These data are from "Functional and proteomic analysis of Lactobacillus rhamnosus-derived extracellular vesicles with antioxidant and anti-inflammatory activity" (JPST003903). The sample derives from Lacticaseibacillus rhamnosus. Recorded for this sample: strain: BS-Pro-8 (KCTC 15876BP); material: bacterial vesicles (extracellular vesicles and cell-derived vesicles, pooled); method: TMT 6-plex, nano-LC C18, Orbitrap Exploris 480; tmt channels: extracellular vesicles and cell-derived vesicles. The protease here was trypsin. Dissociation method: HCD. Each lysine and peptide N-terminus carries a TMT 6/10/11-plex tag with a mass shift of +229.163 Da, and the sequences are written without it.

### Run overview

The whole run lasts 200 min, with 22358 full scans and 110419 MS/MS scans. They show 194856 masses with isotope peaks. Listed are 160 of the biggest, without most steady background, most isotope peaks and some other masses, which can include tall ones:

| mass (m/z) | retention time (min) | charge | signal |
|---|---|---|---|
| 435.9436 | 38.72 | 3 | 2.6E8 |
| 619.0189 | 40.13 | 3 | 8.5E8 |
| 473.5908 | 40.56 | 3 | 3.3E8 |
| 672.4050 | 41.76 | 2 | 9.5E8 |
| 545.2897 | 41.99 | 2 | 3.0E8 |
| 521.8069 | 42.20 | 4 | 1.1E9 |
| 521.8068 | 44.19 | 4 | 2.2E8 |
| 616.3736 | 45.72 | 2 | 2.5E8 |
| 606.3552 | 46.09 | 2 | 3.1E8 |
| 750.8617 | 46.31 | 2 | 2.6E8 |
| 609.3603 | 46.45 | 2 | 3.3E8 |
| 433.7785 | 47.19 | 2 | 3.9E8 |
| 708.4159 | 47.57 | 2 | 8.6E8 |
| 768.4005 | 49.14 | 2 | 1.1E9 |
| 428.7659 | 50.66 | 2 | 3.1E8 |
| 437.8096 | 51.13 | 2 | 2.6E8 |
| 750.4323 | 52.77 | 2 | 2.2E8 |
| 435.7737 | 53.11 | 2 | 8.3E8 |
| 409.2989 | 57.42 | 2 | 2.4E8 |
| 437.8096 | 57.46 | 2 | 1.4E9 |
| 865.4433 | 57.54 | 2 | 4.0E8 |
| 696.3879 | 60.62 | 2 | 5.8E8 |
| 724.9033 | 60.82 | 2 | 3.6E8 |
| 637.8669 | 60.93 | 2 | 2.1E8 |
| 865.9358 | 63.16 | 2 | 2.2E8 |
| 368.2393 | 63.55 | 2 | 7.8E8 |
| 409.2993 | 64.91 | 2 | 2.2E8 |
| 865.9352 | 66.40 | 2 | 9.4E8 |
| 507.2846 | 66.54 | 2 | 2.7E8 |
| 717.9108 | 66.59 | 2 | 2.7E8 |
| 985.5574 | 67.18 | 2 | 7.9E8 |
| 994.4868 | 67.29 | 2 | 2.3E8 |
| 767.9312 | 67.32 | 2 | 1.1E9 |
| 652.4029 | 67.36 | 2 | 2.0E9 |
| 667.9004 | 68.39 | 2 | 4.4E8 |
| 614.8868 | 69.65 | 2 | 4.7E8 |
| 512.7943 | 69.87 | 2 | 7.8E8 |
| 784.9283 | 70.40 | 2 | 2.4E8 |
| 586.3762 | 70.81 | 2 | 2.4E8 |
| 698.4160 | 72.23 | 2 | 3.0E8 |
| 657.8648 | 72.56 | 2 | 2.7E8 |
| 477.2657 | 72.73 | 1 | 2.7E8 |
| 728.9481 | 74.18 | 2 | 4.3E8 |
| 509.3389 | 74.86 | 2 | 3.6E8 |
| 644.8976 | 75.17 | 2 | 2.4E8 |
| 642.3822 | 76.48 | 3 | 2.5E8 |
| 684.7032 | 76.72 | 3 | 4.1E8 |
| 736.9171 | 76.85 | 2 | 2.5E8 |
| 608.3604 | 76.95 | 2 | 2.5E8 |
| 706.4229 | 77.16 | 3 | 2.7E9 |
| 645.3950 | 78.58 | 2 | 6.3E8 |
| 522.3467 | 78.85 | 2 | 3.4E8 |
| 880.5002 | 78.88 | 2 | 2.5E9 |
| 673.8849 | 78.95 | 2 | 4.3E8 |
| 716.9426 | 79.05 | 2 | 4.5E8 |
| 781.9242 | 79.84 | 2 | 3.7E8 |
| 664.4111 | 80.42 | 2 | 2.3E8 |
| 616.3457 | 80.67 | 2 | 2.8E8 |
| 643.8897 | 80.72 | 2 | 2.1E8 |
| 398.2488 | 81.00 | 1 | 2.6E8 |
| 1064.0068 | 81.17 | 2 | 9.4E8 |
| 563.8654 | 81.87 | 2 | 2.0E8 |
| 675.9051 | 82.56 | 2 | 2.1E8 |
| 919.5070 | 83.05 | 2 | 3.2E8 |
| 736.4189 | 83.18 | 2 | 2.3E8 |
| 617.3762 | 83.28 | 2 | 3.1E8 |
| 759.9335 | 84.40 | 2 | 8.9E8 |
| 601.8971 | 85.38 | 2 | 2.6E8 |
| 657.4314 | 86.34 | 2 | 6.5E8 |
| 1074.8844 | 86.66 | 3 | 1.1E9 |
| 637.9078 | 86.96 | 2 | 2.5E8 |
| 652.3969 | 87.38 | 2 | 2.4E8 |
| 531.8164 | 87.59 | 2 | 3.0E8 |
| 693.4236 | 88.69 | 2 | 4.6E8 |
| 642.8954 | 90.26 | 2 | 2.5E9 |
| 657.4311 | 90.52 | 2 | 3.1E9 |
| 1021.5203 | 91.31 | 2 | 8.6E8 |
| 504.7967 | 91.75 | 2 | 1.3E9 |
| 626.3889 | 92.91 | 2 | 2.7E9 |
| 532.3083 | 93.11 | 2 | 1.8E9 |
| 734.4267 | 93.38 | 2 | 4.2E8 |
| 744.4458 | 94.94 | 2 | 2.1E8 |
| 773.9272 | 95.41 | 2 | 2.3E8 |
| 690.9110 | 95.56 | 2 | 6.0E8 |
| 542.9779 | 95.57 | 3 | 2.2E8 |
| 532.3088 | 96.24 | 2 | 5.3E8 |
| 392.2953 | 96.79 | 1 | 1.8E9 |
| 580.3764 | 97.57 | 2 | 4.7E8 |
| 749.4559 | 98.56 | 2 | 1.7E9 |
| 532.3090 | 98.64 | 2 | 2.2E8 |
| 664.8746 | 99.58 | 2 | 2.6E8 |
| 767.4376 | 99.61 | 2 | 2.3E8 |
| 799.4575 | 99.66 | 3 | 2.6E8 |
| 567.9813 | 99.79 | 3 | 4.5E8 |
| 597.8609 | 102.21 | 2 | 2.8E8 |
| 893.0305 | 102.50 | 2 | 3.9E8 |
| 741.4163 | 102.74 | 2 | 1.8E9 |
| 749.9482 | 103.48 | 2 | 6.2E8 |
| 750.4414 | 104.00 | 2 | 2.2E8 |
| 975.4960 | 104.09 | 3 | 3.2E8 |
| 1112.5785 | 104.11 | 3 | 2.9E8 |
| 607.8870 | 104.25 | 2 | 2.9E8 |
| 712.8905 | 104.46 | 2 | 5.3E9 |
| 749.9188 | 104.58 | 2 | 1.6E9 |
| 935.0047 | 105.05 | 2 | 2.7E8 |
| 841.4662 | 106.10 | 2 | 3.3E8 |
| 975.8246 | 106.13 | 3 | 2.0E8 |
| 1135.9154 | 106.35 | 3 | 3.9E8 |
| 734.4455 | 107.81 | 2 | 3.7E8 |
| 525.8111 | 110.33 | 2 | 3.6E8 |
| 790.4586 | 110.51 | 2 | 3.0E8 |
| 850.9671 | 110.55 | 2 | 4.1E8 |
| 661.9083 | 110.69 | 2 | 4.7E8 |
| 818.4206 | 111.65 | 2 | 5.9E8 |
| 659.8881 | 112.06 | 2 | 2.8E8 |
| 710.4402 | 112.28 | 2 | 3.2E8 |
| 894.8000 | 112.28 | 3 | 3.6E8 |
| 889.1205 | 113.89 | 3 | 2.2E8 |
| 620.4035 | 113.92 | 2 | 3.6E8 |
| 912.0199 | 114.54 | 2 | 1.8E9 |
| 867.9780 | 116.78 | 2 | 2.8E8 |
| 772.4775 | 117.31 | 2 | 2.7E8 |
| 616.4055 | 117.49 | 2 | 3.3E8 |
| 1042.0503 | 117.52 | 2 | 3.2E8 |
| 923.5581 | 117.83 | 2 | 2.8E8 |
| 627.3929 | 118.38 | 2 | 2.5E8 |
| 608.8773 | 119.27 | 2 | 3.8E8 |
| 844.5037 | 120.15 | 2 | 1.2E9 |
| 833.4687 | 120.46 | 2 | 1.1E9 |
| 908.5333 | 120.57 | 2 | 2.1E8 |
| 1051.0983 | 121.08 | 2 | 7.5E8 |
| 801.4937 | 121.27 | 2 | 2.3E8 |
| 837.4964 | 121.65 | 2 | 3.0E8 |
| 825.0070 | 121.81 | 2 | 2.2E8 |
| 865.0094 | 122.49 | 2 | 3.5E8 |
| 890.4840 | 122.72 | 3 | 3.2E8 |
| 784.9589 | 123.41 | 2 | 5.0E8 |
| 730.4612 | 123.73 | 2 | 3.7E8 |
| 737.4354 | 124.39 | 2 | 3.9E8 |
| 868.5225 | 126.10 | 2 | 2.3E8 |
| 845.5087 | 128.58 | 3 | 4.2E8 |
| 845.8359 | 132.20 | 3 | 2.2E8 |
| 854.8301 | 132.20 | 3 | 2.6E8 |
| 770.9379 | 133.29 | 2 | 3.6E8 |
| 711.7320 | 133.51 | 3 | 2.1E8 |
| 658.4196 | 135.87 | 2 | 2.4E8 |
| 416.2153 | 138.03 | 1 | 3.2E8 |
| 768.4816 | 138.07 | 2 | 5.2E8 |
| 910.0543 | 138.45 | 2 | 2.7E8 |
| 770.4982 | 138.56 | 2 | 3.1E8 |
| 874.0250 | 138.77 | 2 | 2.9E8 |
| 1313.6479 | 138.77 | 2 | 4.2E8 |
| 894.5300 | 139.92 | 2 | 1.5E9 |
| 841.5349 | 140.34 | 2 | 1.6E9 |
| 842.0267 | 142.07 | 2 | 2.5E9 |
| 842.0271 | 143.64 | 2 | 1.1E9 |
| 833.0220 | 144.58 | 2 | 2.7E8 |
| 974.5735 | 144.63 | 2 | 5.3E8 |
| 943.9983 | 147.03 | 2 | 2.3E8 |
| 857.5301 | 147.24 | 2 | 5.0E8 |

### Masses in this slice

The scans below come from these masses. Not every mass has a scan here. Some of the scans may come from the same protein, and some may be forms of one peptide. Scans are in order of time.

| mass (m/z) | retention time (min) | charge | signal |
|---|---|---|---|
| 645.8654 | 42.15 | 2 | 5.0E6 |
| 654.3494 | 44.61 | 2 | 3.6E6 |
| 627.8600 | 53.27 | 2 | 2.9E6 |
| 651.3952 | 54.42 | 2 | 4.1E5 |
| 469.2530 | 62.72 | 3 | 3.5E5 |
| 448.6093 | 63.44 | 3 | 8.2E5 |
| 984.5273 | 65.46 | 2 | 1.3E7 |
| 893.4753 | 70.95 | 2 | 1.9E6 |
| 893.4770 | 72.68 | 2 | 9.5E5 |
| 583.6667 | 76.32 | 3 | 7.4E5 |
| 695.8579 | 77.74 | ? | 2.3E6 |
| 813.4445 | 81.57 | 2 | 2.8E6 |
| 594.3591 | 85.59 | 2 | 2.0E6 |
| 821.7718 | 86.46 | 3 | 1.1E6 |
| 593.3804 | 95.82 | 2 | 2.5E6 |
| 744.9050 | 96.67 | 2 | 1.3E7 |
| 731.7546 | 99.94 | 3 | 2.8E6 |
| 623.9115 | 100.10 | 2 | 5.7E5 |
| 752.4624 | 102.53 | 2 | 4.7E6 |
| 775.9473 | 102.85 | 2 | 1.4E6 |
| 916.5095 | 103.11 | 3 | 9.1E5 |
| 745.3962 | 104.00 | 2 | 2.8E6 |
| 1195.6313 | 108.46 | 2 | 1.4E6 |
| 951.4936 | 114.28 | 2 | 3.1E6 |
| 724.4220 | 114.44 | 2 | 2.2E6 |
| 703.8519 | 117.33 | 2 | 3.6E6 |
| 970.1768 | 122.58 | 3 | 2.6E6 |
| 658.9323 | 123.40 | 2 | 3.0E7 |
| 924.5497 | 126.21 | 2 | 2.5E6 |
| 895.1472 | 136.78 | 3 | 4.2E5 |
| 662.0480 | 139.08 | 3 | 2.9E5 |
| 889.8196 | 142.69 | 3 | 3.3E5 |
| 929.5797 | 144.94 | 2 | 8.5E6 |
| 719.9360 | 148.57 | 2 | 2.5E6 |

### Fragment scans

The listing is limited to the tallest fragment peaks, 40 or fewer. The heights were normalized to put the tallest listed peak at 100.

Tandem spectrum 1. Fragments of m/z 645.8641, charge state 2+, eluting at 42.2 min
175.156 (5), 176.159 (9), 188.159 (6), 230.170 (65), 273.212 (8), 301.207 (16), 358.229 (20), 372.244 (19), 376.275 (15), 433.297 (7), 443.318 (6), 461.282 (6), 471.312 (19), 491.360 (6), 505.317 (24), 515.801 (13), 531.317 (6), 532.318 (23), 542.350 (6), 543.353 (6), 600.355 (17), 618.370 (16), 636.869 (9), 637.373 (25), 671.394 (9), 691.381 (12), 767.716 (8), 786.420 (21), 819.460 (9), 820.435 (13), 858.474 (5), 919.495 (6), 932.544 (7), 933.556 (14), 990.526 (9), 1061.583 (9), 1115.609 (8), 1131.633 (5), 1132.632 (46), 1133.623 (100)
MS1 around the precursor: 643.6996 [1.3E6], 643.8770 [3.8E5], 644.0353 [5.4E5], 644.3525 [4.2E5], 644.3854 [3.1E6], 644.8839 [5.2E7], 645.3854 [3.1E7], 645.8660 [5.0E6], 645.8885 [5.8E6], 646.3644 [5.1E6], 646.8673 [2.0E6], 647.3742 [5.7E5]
Top hit: AAVEADEK [0.90]
Explained peaks:
y1 376.275
y2 505.317
y4 691.381
y6 919.495
y7 990.526
b1 301.207
b2 372.244
b3 471.312
b4 600.355
b5 671.394
b6 786.420
a1 273.212
a3 443.318
precursor-18^2 636.869
intact tag 230.170

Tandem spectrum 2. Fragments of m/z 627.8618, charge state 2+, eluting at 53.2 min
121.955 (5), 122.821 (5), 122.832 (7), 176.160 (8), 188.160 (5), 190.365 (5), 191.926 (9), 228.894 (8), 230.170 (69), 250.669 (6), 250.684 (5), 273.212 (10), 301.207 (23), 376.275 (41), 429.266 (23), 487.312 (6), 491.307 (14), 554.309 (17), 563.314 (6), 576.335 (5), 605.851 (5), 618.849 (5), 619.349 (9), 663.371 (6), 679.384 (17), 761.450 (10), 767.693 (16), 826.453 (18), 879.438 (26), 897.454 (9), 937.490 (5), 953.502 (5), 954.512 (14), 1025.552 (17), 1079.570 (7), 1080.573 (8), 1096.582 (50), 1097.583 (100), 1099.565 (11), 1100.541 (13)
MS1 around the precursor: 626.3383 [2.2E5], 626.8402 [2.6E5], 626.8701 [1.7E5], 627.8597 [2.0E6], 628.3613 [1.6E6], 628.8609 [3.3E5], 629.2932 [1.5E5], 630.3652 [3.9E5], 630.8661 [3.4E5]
Top hit: AQFSTDK [0.99]
Explained peaks:
y1 376.275
y2 491.307
y4 679.384
y5 826.453
y6 954.512
b1 301.207
b2 429.266
b3 576.335
b4 663.371
b6 879.438
y6-17 937.490
a1 273.212
precursor-18^2 618.849
precursor-17^2 619.349
intact tag 230.170

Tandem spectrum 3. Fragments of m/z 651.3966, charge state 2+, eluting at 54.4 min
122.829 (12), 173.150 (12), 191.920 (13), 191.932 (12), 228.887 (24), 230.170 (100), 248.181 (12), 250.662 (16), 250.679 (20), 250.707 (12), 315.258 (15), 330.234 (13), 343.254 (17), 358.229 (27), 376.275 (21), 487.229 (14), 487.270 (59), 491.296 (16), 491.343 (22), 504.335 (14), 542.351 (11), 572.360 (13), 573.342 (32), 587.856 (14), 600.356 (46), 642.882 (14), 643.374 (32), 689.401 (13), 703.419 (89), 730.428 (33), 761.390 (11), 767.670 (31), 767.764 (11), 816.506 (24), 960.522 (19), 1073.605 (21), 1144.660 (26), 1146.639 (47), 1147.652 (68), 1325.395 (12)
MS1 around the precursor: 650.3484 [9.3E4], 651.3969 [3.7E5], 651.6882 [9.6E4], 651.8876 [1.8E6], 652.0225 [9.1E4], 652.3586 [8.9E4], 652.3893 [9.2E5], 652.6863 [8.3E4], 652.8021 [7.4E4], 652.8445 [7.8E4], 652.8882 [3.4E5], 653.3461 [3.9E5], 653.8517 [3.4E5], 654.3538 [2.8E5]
Top hit: QLAAPSEK [0.55]
Explained peaks:
y1 376.275
y4 689.401
b1 358.229
b3 542.351
a1 330.234
precursor-17^2 642.882
intact tag 230.170

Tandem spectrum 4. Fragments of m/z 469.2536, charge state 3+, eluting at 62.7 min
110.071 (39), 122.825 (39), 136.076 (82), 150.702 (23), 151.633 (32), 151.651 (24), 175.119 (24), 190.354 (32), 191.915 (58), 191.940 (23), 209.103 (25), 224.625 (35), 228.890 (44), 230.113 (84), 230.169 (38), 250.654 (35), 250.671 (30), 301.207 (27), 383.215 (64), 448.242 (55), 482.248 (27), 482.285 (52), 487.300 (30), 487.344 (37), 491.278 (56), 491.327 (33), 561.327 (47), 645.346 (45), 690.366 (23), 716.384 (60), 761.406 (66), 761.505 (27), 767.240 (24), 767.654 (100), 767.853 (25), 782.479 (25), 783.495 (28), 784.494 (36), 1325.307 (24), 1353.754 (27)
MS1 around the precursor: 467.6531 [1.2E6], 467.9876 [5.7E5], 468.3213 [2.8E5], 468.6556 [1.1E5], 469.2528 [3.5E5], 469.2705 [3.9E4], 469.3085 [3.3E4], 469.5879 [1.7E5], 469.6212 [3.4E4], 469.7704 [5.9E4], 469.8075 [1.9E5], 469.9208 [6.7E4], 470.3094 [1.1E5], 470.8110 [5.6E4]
Top hit: AM[Oxidation]LEAYVAHR [0.99]
Explained peaks:
y1 175.119
y3 383.215
y4 482.285
y5 645.346
y6 716.384
b1 301.207
b2 448.242
b3 561.327
b4 690.366
b5 761.406
imm. H 110.071
imm. Y 136.076
intact tag 230.169

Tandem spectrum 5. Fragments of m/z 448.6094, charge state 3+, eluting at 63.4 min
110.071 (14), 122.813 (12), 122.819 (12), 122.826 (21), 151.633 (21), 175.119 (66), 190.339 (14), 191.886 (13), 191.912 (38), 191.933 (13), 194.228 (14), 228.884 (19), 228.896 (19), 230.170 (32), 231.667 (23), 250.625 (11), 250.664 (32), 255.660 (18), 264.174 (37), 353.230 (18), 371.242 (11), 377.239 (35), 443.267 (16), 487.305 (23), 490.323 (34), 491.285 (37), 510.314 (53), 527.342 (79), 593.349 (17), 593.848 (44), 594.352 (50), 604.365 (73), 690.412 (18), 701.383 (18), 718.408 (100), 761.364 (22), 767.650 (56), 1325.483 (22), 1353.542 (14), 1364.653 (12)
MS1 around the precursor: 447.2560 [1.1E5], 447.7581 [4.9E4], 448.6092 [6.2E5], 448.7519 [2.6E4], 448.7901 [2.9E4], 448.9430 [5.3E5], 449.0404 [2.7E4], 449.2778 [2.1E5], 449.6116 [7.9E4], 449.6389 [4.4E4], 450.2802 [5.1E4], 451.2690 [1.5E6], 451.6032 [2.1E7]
Top hit: FINNVPVRR [0.99]
Explained peaks:
y1 175.119
y4 527.342
y4^2 264.174
b1 377.239
b2 490.323
b3 604.365
b4 718.408
y4-17 510.314
y4-17^2 255.660
b4-17 701.383
a4 690.412
internal-PVR 353.230
intact tag 230.170

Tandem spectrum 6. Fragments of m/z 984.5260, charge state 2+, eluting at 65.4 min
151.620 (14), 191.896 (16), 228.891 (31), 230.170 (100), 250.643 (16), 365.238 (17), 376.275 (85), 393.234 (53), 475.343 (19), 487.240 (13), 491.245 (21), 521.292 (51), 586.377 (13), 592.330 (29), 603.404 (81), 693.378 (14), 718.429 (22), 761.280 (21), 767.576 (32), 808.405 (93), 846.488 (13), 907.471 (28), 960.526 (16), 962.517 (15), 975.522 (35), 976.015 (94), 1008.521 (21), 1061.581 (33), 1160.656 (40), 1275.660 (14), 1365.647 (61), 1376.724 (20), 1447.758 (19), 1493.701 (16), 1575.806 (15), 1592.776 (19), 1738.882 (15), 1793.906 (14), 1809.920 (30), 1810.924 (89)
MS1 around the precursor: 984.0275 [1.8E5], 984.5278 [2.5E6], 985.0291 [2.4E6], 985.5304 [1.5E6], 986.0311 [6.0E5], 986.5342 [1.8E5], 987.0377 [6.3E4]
Top hit: YQATDVTNQDQVK [0.99]
Explained peaks:
y1 376.275
y2 475.343
y3 603.404
y4 718.429
y5 846.488
y6 960.526
y7 1061.581
y8 1160.656
y10 1376.724
y11 1447.758
y12 1575.806
b1 393.234
b2 521.292
b3 592.330
b4 693.378
b5 808.405
b6 907.471
b7 1008.521
b10 1365.647
b11 1493.701
b12 1592.776
y3-17 586.377
a1 365.238
precursor-18^2 975.522
precursor-17^2 976.015
intact tag 230.170

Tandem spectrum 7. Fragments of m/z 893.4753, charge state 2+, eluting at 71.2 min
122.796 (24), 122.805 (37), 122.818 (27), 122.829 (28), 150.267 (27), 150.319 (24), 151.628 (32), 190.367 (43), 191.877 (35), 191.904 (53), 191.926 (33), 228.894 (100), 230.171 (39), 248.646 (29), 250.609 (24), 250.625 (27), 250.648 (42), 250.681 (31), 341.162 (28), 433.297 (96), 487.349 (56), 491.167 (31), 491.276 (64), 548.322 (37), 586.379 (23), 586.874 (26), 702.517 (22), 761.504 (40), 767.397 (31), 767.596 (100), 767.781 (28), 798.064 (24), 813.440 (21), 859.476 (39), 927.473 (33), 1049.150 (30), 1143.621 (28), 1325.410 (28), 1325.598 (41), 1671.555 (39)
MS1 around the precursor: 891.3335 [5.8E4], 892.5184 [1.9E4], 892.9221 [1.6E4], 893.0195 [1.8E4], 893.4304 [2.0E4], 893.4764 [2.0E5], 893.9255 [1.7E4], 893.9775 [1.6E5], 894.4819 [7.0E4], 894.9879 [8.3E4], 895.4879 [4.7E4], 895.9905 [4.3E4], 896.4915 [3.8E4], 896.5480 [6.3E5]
Top hit: SNPDGLNPVDN[Deamidated]GK [0.75]
Explained peaks:
y2 433.297
y3 548.322
y6 859.476
y9 1143.621
b6 813.440
b7 927.473
intact tag 230.171

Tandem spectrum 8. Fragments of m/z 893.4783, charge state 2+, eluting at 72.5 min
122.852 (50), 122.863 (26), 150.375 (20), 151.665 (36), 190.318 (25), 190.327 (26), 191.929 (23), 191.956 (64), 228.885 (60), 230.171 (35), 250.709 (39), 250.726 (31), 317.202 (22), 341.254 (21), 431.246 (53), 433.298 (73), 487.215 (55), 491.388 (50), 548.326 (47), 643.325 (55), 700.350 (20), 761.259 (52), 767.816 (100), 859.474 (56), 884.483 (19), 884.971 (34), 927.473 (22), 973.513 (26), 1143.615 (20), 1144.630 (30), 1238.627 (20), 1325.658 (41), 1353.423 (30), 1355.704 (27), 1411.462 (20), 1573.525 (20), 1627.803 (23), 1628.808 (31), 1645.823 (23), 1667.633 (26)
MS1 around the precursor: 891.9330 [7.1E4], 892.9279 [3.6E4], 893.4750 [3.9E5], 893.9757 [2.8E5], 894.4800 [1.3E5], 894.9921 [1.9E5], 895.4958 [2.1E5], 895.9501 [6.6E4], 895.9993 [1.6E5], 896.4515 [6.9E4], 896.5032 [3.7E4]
Top hit: SNPDGLNPVDN[Deamidated]GK [0.99]
Explained peaks:
y2 433.298
y3 548.326
y6 859.474
y7 973.513
y9 1143.615
y11 1355.704
b1 317.202
b2 431.246
b4 643.325
b5 700.350
b7 927.473
b10 1238.627
precursor-17^2 884.971
intact tag 230.171

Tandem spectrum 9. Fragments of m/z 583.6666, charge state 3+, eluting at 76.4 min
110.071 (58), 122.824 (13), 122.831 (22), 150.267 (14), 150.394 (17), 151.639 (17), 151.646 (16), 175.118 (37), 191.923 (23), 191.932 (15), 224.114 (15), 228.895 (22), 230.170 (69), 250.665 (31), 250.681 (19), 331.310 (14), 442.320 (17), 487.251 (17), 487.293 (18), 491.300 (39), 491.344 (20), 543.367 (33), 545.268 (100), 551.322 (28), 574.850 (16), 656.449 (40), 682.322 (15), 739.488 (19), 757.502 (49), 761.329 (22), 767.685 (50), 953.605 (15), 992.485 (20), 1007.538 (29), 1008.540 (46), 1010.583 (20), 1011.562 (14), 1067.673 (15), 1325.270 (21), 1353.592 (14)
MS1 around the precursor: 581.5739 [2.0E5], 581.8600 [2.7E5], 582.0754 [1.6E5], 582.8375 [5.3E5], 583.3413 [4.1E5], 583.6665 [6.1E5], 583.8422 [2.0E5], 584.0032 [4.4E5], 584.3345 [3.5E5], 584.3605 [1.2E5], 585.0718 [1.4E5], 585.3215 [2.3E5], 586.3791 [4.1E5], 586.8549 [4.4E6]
Top hit: VITLTPVNHPTGDR [0.99]
Explained peaks:
y1 175.118
y5 545.268
y6 682.322
y9 992.485
b2 442.320
b3 543.367
b4 656.449
b5 757.502
b5-18 739.488
imm. H 110.071
intact tag 230.170

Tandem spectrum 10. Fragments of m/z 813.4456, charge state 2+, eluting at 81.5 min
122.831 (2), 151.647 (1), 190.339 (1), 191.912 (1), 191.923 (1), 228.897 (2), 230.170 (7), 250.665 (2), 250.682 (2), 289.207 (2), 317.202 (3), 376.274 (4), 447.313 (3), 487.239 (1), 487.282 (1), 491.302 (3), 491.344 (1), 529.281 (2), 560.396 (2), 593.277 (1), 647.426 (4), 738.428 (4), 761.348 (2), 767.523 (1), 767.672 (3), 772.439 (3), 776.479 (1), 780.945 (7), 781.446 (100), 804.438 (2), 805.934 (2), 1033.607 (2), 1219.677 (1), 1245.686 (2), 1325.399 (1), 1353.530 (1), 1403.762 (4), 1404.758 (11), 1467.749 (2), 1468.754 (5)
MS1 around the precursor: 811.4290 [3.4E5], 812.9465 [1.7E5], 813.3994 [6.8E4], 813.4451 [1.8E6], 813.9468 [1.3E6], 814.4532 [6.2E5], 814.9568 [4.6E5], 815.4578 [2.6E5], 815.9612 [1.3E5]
Top hit: SM[Oxidation]ESGLESLAK [0.90]
Explained peaks:
y1 376.274
y2 447.313
y3 560.396
y4 647.426
y5 776.479
y8 1033.607
b1 317.202
b3 593.277
y10-64 1245.686
b3-64 529.281
a1 289.207
precursor-64^2 781.446
precursor-18^2 804.438
intact tag 230.170

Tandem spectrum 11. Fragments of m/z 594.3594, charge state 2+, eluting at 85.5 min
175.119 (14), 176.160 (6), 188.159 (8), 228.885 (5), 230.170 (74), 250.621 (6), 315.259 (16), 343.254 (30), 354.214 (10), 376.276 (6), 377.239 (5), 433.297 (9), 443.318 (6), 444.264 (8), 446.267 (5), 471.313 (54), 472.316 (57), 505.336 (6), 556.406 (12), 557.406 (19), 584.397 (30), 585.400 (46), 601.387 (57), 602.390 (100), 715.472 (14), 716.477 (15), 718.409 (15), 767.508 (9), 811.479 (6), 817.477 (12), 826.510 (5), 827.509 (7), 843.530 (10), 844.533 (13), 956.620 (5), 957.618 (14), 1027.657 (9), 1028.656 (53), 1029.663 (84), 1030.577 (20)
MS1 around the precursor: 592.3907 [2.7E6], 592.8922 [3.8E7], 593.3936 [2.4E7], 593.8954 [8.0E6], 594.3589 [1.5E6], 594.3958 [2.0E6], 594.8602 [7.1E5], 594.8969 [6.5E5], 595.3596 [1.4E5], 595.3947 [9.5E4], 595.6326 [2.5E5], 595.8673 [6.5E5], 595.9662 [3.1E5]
Relative to scan 5, the neutral mass is about 156.10 Da lighter. Recurring here: scan 5's b1, b4 and y1.
Top hit: FINNVPVR [0.90]
Explained peaks:
y1 175.119
y7 811.479
b1 377.239
b4 718.409
b5 817.477
y3-17 354.214
b2-18 472.316
intact tag 230.170

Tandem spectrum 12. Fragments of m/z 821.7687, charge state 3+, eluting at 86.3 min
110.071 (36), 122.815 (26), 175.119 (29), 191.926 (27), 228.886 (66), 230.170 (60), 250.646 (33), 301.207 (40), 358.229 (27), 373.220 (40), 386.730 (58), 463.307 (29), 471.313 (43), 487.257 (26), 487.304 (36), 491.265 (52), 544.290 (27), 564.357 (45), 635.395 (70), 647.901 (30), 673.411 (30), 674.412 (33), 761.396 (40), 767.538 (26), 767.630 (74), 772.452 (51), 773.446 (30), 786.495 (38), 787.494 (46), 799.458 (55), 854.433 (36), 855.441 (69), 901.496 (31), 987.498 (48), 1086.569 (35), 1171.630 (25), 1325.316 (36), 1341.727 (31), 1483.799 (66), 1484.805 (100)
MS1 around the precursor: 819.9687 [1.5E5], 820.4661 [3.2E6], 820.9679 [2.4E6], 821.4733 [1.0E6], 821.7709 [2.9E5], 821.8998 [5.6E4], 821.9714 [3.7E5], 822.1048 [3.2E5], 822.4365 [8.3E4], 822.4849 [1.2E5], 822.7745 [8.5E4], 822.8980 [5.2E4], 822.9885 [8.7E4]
Top hit: NAEQDSLVGGVYVEHATSK with an M+1 precursor [0.90]
Explained peaks:
y2 463.307
y3 564.357
y4 635.395
y5 772.452
y5^2 386.730
y6 901.496
b3 544.290
b7 987.498
b8 1086.569
imm. H 110.071
intact tag 230.170

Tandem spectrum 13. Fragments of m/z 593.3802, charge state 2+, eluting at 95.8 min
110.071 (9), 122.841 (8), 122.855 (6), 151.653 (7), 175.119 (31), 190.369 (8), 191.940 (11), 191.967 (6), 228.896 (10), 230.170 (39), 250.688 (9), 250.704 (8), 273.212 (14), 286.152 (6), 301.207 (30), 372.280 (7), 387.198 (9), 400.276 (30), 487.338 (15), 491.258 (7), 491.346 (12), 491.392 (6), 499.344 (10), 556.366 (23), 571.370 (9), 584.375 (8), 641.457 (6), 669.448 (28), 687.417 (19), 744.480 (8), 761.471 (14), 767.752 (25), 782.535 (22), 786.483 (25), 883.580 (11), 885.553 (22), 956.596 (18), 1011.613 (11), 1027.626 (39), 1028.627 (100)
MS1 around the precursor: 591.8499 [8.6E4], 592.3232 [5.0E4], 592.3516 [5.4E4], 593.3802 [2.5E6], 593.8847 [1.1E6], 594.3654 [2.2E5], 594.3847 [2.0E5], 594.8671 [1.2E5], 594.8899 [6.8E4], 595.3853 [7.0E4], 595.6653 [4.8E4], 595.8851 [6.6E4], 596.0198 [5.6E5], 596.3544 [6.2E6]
Top hit: AVVGILTQR [0.99]
Explained peaks:
y1 175.119
y6 687.417
y7 786.483
y8 885.553
b1 301.207
b2 400.276
b3 499.344
b4 556.366
b5 669.448
b6 782.535
b7 883.580
y2-17 286.152
y3-17 387.198
a1 273.212
a2 372.280
a5 641.457
precursor-18^2 584.375
intact tag 230.170

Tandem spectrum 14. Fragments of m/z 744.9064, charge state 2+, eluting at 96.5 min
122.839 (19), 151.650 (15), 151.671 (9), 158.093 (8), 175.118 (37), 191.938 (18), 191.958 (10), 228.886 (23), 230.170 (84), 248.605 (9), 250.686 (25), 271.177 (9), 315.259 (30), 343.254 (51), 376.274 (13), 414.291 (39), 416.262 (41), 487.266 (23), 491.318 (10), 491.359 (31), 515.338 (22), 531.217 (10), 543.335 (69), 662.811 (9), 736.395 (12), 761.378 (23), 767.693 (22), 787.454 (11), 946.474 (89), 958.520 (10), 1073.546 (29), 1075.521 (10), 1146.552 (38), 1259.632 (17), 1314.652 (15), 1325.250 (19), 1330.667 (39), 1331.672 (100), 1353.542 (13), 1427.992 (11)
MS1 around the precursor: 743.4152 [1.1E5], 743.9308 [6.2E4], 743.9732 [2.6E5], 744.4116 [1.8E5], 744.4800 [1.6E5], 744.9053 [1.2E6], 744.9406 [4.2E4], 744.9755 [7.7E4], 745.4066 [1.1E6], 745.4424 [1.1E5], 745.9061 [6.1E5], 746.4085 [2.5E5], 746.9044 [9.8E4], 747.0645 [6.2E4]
Top hit: LAEPFGNDQIR [0.99]
Explained peaks:
y1 175.118
y3 416.262
y8 946.474
y9 1075.521
y10 1146.552
b1 343.254
b2 414.291
b3 543.335
b5 787.454
b7 958.520
b8 1073.546
y1-17 158.093
y2-17 271.177
a1 315.259
a3 515.338
precursor-17^2 736.395
internal-PFGND 531.217
intact tag 230.170

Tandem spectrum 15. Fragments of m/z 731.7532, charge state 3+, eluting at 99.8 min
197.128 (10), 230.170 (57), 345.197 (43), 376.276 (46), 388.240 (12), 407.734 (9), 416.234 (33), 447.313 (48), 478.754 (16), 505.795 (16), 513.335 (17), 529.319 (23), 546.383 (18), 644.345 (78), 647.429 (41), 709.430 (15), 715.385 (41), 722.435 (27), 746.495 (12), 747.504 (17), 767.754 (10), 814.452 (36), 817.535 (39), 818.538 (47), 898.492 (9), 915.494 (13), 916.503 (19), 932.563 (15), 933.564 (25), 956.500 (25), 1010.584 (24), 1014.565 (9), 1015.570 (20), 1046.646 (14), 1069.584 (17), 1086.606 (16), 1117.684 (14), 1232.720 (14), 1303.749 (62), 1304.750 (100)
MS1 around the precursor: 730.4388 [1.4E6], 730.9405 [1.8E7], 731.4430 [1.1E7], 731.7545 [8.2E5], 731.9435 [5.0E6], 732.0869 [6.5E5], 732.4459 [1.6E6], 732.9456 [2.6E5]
Top hit: LNQQNELLPVVSDHK with an M+1 precursor [0.50] / LNQQNEILPVVSDHK with an M+1 precursor [0.50]
The sequence fits with Ile and with Leu.
Explained peaks (first sequence):
y1 376.276
y2 513.335
y5^2 407.734
y7 1010.584
y7^2 505.795
b6 956.500
b7 1069.584
y14-18^2 916.503
intact tag 230.170

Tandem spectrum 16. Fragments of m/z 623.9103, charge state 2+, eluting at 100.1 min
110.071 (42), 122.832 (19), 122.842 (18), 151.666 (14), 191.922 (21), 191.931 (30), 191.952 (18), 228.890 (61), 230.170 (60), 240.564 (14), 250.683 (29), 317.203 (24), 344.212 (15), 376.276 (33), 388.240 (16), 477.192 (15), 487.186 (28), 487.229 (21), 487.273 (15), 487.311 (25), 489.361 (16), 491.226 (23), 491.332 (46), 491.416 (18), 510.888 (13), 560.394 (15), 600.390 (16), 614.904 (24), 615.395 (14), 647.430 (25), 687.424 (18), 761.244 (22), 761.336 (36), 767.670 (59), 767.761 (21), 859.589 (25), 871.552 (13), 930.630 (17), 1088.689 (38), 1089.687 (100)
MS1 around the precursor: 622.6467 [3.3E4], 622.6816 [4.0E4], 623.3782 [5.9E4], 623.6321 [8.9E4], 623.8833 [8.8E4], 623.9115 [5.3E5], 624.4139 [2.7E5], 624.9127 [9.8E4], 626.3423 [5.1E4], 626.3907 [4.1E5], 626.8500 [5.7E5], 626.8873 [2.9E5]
Top hit: SAVLSALK [0.99]
Explained peaks:
y1 376.276
y2 489.361
y3 560.394
y4 647.430
y6 859.589
y7 930.630
b1 317.203
b2 388.240
b3 487.311
b4 600.390
b5 687.424
b7 871.552
precursor-18^2 614.904
precursor-17^2 615.395
intact tag 230.170

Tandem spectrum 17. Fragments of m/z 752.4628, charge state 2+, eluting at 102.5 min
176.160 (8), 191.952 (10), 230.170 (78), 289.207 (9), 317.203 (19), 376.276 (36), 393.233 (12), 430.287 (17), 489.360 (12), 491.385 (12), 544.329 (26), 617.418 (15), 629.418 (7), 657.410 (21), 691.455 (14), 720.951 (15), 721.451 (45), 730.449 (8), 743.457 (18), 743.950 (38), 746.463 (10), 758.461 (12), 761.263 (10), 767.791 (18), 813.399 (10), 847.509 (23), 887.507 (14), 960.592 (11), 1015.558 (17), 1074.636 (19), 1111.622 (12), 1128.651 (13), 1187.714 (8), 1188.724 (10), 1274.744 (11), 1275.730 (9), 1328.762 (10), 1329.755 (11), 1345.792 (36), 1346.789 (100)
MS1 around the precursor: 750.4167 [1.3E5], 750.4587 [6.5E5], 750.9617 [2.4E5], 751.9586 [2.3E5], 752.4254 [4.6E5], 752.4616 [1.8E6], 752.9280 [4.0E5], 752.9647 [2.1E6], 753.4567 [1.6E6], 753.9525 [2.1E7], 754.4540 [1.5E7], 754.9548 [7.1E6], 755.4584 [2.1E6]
Top hit: SLNLTEQLK [0.99]
Explained peaks:
y1 376.276
y2 489.360
y3 617.418
y4 746.463
y5 847.509
y6 960.592
y7 1074.636
y8 1187.714
b1 317.203
b2 430.287
b3 544.329
b4 657.410
b5 758.461
b6 887.507
b7 1015.558
b8 1128.651
b8-17 1111.622
a1 289.207
a4 629.418
precursor-18^2 743.457
precursor-17^2 743.950
intact tag 230.170
y8 M+1 1188.724

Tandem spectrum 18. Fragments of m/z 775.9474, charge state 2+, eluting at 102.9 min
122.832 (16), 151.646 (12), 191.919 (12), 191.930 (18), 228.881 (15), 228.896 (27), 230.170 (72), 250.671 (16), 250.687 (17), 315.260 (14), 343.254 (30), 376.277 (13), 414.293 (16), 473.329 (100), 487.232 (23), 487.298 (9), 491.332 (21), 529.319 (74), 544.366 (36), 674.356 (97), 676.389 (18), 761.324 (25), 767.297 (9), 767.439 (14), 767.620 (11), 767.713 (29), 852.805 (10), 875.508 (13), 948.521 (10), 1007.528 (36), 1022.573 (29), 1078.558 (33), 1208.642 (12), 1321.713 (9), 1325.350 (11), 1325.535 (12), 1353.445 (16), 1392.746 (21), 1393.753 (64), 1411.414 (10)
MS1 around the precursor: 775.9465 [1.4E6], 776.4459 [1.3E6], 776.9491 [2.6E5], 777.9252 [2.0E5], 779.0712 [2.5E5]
Top hit: LADFTTEAPK [0.99]
Explained peaks:
y1 376.277
y2 473.329
y3 544.366
y6 875.508
y7 1022.573
y9 1208.642
b1 343.254
b2 414.293
b3 529.319
b4 676.389
b7 1007.528
b8 1078.558
a1 315.260
precursor-17^2 767.439
intact tag 230.170

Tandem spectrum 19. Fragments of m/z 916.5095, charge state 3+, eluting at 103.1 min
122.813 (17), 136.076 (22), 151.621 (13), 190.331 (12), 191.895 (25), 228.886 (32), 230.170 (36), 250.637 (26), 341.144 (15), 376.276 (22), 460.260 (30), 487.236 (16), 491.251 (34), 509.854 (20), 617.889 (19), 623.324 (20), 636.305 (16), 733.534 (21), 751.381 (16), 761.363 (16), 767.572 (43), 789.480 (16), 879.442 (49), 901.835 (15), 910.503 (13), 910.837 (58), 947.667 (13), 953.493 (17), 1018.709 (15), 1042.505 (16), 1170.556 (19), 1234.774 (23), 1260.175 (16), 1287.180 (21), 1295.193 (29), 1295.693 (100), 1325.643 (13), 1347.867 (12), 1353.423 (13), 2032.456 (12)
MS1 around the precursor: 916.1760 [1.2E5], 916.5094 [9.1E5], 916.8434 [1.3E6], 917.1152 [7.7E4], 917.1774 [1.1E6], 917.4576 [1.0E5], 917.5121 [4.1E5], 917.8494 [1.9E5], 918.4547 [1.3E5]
Top hit: TEYGAQYQTEISEATLKK [0.99]
Explained peaks:
y1 376.276
y2 733.534
y4 947.667
y5 1018.709
y5^2 509.854
y7 1234.774
y7^2 617.889
y8 1347.867
y10^2 789.480
b2 460.260
b3 623.324
b5 751.381
b6 879.442
b7 1042.505
b8 1170.556
precursor-18^3 910.503
precursor-17^3 910.837
imm. Y 136.076
intact tag 230.170

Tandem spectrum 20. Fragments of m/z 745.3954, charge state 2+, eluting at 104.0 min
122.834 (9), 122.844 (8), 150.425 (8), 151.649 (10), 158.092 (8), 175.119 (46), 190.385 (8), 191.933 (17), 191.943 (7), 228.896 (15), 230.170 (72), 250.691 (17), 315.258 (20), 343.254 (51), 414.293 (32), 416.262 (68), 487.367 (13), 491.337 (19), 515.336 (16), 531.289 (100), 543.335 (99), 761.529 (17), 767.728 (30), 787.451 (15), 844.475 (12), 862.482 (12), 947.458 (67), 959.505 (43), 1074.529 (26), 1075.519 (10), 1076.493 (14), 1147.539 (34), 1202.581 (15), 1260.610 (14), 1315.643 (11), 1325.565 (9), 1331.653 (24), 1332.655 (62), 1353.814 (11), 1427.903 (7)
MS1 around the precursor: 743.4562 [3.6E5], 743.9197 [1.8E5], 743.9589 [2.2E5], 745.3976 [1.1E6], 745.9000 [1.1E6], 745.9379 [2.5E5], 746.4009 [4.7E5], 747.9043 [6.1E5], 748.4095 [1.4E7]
Against scan 14, this peptide measures about 0.98 Da heavier. Recurring here: scan 14's b1, b2, b3, b5, y1 and y3. Shifted by that mass: that scan's b7 to 959.505, b8 to 1074.529, y8 to 947.458, y9 to 1076.493, y10 to 1147.539.
Top hit: LAEPFGN[Deamidated]DQIR [0.99]
Explained peaks:
y1 175.119
y3 416.262
y4 531.289
y8 947.458
y9 1076.493
y10 1147.539
b1 343.254
b2 414.293
b3 543.335
b5 787.451
b6 844.475
b7 959.505
b8 1074.529
b9 1202.581
y1-17 158.092
a1 315.258
a3 515.336
intact tag 230.170

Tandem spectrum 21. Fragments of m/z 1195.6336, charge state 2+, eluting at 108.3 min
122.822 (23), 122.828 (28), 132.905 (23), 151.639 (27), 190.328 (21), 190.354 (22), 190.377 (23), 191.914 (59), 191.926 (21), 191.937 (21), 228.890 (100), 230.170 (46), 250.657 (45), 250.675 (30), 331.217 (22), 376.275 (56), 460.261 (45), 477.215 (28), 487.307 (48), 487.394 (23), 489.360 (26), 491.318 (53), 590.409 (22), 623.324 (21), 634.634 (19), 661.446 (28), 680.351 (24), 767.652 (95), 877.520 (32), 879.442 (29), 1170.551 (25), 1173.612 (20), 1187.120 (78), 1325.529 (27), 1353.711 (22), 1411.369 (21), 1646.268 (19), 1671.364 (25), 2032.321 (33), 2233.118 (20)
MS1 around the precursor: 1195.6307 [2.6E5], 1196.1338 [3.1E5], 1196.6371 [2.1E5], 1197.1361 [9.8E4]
Against scan 19, this peptide measures about 357.25 Da lighter. The peaks in common include scan 19's b2, b3, b6 and y1. Moved by the same mass: scan 19's y4 to 590.409 (y3 here), y5 to 661.446 (y4 here), y7 to 877.520 (y6 here).
Top hit: TEYGAQYQTEISEATLK [0.99]
Explained peaks:
y1 376.275
y2 489.360
y3 590.409
y4 661.446
y6 877.520
b1 331.217
b2 460.261
b3 623.324
b4 680.351
b6 879.442
precursor-17^2 1187.120
intact tag 230.170

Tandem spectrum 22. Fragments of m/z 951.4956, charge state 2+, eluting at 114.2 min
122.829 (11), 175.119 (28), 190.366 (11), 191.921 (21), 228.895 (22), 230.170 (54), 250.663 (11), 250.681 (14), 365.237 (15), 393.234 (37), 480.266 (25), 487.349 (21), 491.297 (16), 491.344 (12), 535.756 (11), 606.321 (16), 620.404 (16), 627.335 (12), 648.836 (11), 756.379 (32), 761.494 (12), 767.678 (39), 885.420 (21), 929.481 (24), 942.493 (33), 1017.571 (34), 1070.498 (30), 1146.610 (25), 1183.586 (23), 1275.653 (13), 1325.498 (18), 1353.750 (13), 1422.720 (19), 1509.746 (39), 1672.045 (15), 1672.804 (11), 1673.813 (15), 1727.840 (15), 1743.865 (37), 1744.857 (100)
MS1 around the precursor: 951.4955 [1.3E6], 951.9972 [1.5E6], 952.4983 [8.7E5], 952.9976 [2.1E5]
Top hit: YSFEEGQLLSTATAR [0.99]
Explained peaks:
y1 175.119
y6 606.321
y10 1017.571
y11 1146.610
y12 1275.653
y13 1422.720
y14 1509.746
b1 393.234
b2 480.266
b3 627.335
b4 756.379
b5 885.420
b7 1070.498
b8 1183.586
a1 365.237
precursor-18^2 942.493
intact tag 230.170

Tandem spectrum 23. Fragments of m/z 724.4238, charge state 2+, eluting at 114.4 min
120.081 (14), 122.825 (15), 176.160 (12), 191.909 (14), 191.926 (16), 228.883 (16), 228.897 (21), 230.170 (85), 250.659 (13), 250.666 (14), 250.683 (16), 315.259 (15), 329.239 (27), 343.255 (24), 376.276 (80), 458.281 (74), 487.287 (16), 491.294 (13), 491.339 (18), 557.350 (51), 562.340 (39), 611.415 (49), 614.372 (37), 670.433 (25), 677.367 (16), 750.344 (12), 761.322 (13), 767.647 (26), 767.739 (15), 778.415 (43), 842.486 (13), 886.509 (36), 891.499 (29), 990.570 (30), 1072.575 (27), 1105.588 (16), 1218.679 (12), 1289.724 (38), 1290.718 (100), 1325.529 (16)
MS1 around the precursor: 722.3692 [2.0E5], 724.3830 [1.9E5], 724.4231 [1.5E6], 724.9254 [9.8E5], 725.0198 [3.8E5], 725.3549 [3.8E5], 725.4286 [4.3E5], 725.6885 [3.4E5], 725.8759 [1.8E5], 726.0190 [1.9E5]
Top hit: LDVLTDADK [0.99]
Explained peaks:
y1 376.276
y3 562.340
y4 677.367
y5 778.415
y6 891.499
y7 990.570
y8 1105.588
b1 343.255
b2 458.281
b3 557.350
b4 670.433
b6 886.509
b8 1072.575
a1 315.259
intact tag 230.170

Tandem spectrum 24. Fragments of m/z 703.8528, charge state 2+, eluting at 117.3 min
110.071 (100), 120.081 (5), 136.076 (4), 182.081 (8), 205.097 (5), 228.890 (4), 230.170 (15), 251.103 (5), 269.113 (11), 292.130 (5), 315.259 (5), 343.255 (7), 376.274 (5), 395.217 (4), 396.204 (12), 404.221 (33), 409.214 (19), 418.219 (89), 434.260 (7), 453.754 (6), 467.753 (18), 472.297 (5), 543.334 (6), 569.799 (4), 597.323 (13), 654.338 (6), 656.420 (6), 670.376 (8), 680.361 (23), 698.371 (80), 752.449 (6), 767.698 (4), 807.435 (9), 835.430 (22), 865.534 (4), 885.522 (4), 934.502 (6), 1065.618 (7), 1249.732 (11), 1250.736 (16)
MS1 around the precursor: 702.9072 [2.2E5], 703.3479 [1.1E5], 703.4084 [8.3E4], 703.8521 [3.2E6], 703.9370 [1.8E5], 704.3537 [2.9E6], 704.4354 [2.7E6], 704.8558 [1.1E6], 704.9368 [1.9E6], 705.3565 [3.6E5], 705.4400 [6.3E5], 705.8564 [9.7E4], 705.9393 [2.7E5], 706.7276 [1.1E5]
Top hit: GFYTHVFGSY [0.99]
Explained peaks:
y1 182.081
y2 269.113
b2 434.260
b3 597.323
b4 698.371
b5 835.430
b5^2 418.219
b6 934.502
b6^2 467.753
b8^2 569.799
y2-18 251.103
b4-18 680.361
b5-18^2 409.214
a4 670.376
a5 807.435
internal-FG 205.097
internal-FGS 292.130
imm. H 110.071
imm. F 120.081
imm. Y 136.076
intact tag 230.170
Likely also present: IEAITQFK, 2+, precursor 704.44. Ions: y1 376.274, b2 472.297, b3 543.334, b4 656.420, y4 752.449, y5 865.534, b6 885.522, y7 1065.618

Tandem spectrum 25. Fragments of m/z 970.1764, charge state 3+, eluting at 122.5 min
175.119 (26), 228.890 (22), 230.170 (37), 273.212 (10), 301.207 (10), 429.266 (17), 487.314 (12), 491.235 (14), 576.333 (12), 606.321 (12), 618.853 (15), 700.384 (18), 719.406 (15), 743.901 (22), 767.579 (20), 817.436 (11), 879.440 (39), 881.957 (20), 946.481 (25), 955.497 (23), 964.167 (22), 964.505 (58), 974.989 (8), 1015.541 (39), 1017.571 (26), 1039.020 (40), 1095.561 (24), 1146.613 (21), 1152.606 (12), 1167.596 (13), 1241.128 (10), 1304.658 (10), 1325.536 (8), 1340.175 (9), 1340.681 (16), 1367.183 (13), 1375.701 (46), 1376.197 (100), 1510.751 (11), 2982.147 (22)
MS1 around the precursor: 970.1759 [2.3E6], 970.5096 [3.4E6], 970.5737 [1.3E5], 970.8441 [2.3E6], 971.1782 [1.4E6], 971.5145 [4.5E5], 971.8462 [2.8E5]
Against scan 22, this peptide measures about 1006.53 Da heavier. The peaks in common include that scan's y1, y6, y10 and y11.
Top hit: AQFSTDKYSFEEGQLLSTATAR [0.99]
Explained peaks:
y1 175.119
y6 606.321
y7 719.406
y10 1017.571
y11 1146.613
y16^2 1015.541
y21^2 1304.658
b1 301.207
b2 429.266
b3 576.333
b6 879.440
b7^2 618.853
b8^2 700.384
b9^2 743.901
b10^2 817.436
b11^2 881.957
b12^2 946.481
b13^2 974.989
b14^2 1039.020
b15^2 1095.561
a1 273.212
precursor-18^3 964.167
precursor-17^3 964.505
intact tag 230.170

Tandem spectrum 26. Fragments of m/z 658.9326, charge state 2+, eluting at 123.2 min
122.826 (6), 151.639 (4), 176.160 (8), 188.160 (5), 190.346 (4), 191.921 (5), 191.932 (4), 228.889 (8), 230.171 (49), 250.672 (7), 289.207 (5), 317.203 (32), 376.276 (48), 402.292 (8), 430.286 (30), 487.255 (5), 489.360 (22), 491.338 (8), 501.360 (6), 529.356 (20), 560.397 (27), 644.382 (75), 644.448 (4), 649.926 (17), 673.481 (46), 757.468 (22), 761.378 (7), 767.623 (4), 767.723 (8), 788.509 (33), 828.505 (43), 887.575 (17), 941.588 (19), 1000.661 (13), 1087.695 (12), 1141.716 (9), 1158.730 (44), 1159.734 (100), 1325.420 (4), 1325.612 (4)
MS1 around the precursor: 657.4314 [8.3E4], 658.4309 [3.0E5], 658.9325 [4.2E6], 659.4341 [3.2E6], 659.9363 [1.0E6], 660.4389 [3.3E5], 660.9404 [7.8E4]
Top hit: SLVDLAIK [0.99]
Explained peaks:
y1 376.276
y2 489.360
y3 560.397
y4 673.481
y5 788.509
y6 887.575
y7 1000.661
b1 317.203
b2 430.286
b3 529.356
b4 644.382
b5 757.468
b6 828.505
b7 941.588
a1 289.207
a2 402.292
a3 501.360
precursor-18^2 649.926
intact tag 230.171

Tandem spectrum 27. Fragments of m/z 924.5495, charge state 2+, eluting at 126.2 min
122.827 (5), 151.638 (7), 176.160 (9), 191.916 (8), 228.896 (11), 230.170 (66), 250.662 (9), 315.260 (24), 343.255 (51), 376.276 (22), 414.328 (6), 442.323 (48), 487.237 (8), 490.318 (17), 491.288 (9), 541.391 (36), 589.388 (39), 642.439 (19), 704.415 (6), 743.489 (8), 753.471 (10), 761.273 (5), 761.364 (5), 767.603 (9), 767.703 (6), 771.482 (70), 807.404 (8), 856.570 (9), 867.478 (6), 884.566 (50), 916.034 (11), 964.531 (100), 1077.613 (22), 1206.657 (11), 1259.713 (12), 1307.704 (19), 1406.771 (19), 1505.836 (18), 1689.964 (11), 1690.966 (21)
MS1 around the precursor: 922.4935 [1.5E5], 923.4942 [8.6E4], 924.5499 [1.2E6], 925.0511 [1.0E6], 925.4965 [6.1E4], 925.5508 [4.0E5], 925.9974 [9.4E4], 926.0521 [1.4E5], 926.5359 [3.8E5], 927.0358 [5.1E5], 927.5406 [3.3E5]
Top hit: IVVTEIPYDVNK [0.99]
Explained peaks:
y1 376.276
y2 490.318
y3 589.388
y4 704.415
y5 867.478
y6 964.531
y7 1077.613
y8 1206.657
y9 1307.704
y10 1406.771
y11 1505.836
b1 343.255
b2 442.323
b3 541.391
b4 642.439
b5 771.482
b6 884.566
b9 1259.713
b5-18 753.471
a1 315.260
a2 414.328
a5 743.489
a6 856.570
precursor-17^2 916.034
intact tag 230.170

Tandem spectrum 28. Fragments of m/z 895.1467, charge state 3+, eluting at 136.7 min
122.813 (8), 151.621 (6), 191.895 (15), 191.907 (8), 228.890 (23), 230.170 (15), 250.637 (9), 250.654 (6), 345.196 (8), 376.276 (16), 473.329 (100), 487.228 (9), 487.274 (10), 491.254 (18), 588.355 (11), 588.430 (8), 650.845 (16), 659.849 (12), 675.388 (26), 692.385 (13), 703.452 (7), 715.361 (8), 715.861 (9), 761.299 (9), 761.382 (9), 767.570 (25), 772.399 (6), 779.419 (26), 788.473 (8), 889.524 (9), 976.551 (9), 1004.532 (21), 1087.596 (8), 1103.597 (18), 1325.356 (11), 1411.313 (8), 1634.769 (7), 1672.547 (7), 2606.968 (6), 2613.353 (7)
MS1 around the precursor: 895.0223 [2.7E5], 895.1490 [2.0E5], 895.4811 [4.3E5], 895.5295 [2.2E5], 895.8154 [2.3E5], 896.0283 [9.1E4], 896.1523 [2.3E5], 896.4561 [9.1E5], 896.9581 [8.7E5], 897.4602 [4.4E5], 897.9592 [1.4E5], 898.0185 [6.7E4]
Top hit: TTM[Oxidation]ISPGAVNTELFSTISDPK [0.99]
Explained peaks:
y1 376.276
y2 473.329
y3 588.355
y4 675.388
y5 788.473
y6 889.524
y7 976.551
b4 692.385
b5 779.419
b8 1004.532
b9 1103.597
intact tag 230.170

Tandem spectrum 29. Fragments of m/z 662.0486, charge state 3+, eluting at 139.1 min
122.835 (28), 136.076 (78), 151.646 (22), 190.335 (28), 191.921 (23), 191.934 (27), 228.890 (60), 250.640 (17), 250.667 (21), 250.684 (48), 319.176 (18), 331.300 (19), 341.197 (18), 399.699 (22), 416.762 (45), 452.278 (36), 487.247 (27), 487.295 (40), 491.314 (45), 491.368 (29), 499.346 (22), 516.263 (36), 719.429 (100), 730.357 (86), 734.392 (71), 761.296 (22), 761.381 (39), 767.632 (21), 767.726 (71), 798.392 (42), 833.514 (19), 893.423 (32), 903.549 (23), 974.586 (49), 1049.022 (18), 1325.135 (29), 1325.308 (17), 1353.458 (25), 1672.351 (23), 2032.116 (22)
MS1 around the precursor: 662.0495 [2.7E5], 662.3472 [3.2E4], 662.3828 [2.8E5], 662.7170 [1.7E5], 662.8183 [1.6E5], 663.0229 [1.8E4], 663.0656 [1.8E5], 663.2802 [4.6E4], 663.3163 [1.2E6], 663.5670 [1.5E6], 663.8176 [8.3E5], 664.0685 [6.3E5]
Top hit: GVLYGIAAVLPHM[Oxidation]IER [0.90]
Explained peaks:
y6 798.392
y6^2 399.699
b3 499.346
b5 719.429
b7 903.549
b8 974.586
y13-18^2 734.392
imm. Y 136.076

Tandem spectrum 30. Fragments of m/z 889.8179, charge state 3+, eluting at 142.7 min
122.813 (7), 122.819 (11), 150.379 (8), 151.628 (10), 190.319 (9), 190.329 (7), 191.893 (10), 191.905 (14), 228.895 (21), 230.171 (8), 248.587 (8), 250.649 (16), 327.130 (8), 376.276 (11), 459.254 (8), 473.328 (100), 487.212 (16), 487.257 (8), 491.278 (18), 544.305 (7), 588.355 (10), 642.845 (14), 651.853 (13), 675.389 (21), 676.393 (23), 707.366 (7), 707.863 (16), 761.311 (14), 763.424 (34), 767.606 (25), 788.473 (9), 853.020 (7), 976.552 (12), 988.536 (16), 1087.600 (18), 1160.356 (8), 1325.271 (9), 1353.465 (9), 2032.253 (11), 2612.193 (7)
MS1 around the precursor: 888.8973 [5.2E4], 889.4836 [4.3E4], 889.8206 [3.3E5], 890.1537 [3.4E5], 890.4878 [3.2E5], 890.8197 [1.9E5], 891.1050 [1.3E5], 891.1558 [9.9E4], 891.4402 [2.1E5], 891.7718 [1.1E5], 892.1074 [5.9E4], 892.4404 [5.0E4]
Compared with scan 28, the neutral mass is about 15.99 Da lighter. Shared peaks include that scan's y1, y2, y3, y4, y5 and y7. Shifted by that mass: scan 28's b4 to 676.393, b5 to 763.424, b8 to 988.536, b9 to 1087.600.
Top hit: TTMISPGAVNTELFSTISDPK [0.99]
Explained peaks:
y1 376.276
y2 473.328
y3 588.355
y4 675.389
y5 788.473
y7 976.552
b4 676.393
b5 763.424
b8 988.536
b9 1087.600
intact tag 230.171

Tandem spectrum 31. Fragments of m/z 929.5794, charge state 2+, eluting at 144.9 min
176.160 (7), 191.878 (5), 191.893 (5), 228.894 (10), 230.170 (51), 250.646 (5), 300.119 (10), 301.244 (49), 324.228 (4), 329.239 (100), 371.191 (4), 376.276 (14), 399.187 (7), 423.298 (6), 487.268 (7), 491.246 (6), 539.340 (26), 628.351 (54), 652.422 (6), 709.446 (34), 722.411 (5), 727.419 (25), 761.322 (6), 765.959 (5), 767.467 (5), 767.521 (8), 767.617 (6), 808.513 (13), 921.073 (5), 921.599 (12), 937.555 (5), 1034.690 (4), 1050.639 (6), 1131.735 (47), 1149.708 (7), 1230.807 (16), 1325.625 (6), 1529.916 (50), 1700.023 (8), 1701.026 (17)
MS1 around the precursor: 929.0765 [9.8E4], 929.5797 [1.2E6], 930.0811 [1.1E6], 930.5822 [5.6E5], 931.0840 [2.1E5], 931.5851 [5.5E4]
Top hit: VPSDVPILVGIYK [0.99]
Explained peaks:
y1 376.276
y2 539.340
y3 652.422
y4 709.446
y5 808.513
y6 921.599
y7 1034.690
y8 1131.735
y9 1230.807
y12 1529.916
b1 329.239
b4 628.351
b5 727.419
b7 937.555
b8 1050.639
b9 1149.708
a1 301.244
precursor-17^2 921.073
internal-PSD 300.119
internal-PIL 324.228
internal-PSDV 399.187
internal-VPIL 423.298
intact tag 230.170

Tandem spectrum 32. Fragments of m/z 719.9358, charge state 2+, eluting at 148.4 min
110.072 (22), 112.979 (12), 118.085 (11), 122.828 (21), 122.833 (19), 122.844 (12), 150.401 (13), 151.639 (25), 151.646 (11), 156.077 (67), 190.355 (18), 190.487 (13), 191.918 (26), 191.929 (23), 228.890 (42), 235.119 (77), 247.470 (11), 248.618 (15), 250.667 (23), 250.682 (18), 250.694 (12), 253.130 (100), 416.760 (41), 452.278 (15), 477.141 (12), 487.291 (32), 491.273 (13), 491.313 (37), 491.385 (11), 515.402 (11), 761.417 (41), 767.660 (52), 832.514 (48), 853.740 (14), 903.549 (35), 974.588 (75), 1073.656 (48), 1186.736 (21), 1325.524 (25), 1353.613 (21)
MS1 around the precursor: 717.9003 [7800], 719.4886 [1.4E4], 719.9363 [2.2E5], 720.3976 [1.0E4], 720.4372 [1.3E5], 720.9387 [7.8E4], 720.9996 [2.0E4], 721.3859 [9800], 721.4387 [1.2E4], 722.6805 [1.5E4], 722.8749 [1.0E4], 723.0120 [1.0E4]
Relative to scan 29, this peptide measures about 545.27 Da lighter. The peaks in common include that scan's b7 and b8. Shifted by that mass: that scan's y6 to 253.130 (y2 here).
Top hit: GVLYGIAAVLPH [0.99]
Explained peaks:
y1 156.077
y2 253.130
b6 832.514
b7 903.549
b8 974.588
b9 1073.656
b10 1186.736
y2-18 235.119
imm. H 110.072

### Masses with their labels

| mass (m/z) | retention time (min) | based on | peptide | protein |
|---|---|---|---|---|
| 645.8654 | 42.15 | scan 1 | AAVEADEK | SDR family oxidoreductase (A0A853J5D1) |
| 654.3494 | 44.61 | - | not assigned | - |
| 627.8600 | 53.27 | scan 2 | AQFSTDK | CamS family sex pheromone protein (A0AAP8J3J8) |
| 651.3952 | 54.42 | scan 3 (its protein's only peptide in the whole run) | QLAAPSEK (uncertain) | DeoR/GlpR transcriptional regulator (A0A7Y7QES5), if the peptide is right (rests on one peptide) |
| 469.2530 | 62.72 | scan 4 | AM[Oxidation]LEAYVAHR | parC |
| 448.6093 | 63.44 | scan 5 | FINNVPVRR | AI-2E family transporter (A0A853J5I0) |
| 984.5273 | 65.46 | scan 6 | YQATDVTNQDQVK | SDR family oxidoreductase (A0A853J5D1) |
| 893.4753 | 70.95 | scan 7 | SNPDGLNPVDN[Deamidated]GK (uncertain) | CamS family sex pheromone protein (A0AAP8J3J8), if the peptide is right |
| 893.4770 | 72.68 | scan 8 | SNPDGLNPVDN[Deamidated]GK | CamS family sex pheromone protein (A0AAP8J3J8) |
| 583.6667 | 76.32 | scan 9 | VITLTPVNHPTGDR | parC |
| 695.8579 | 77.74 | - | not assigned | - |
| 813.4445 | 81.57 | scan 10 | SM[Oxidation]ESGLESLAK | CamS family sex pheromone protein (A0AAP8J3J8) |
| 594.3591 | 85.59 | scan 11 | FINNVPVR | AI-2E family transporter (A0A853J5I0) |
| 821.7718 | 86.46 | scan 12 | NAEQDSLVGGVYVEHATSK with an M+1 precursor | CamS family sex pheromone protein (A0AAP8J3J8) |
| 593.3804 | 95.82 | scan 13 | AVVGILTQR | parC |
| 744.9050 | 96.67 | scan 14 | LAEPFGNDQIR | SDR family oxidoreductase (A0A853J5D1) |
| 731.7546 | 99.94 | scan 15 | LNQQNELLPVVSDHK with an M+1 precursor (I or L uncertain) | CamS family sex pheromone protein (A0AAP8J3J8) |
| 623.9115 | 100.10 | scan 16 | SAVLSALK | ABC transporter ATP-binding protein (A0A249DCZ0) |
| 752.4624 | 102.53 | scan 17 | SLNLTEQLK | AI-2E family transporter (A0A853J5I0) |
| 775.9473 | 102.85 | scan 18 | LADFTTEAPK | ABC transporter ATP-binding protein (A0A249DCZ0) |
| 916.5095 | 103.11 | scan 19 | TEYGAQYQTEISEATLKK | CamS family sex pheromone protein (A0AAP8J3J8) |
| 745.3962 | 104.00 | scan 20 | LAEPFGN[Deamidated]DQIR | SDR family oxidoreductase (A0A853J5D1) |
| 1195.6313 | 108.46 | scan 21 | TEYGAQYQTEISEATLK | CamS family sex pheromone protein (A0AAP8J3J8) |
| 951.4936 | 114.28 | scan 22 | YSFEEGQLLSTATAR | CamS family sex pheromone protein (A0AAP8J3J8) |
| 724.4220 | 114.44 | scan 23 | LDVLTDADK | parC |
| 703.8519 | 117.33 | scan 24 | GFYTHVFGSY | CamS family sex pheromone protein (A0AAP8J3J8) |
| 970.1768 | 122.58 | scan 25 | AQFSTDKYSFEEGQLLSTATAR | CamS family sex pheromone protein (A0AAP8J3J8) |
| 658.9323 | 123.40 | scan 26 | SLVDLAIK | SDR family oxidoreductase (A0A853J5D1) |
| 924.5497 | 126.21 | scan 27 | IVVTEIPYDVNK | parC |
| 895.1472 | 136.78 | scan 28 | TTM[Oxidation]ISPGAVNTELFSTISDPK | SDR family oxidoreductase (A0A853J5D1) |
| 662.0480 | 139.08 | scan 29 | GVLYGIAAVLPHM[Oxidation]IER | SDR family oxidoreductase (A0A853J5D1) |
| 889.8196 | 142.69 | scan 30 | TTMISPGAVNTELFSTISDPK | SDR family oxidoreductase (A0A853J5D1) |
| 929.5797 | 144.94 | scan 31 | VPSDVPILVGIYK | CamS family sex pheromone protein (A0AAP8J3J8) |
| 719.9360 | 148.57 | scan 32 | GVLYGIAAVLPH | SDR family oxidoreductase (A0A853J5D1) |

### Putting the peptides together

- Scans 1, 6, 14, 20, 26, 28, 29, 30 and 32: 7 peptides of SDR family oxidoreductase (H0N82_10650, A0A853J5D1). These scans cover residues 45-76, 114-129, 177-197 and 200-207 of its 244 residues.
- Scans 2, 8, 10, 12, 15, 19, 21, 22, 24, 25 and 31: 11 peptides of CamS family sex pheromone protein (CYJ91_03985, A0AAP8J3J8). These scans cover residues 84-116, 125-137, 184-201, 220-251, 262-276 and 374-383 of its 383 residues. Scan 7 may belong here too.
- Scans 4, 9, 13, 23 and 27: 5 peptides of DNA topoisomerase 4 subunit A (parC, A0A5P5ZBG5). These scans cover residues 255-266, 345-354, 708-716 and 762-784 of its 813 residues.
- Scans 5, 11 and 17: 3 peptides of AI-2E family transporter (H0N82_09450, A0A853J5I0). These scans cover residues 7-15 and 122-130 of its 358 residues.
- Scans 16 and 18: 2 peptides of ABC transporter ATP-binding protein (CYJ91_11670, A0A249DCZ0). These scans cover residues 282-291 and 414-421 of its 566 residues.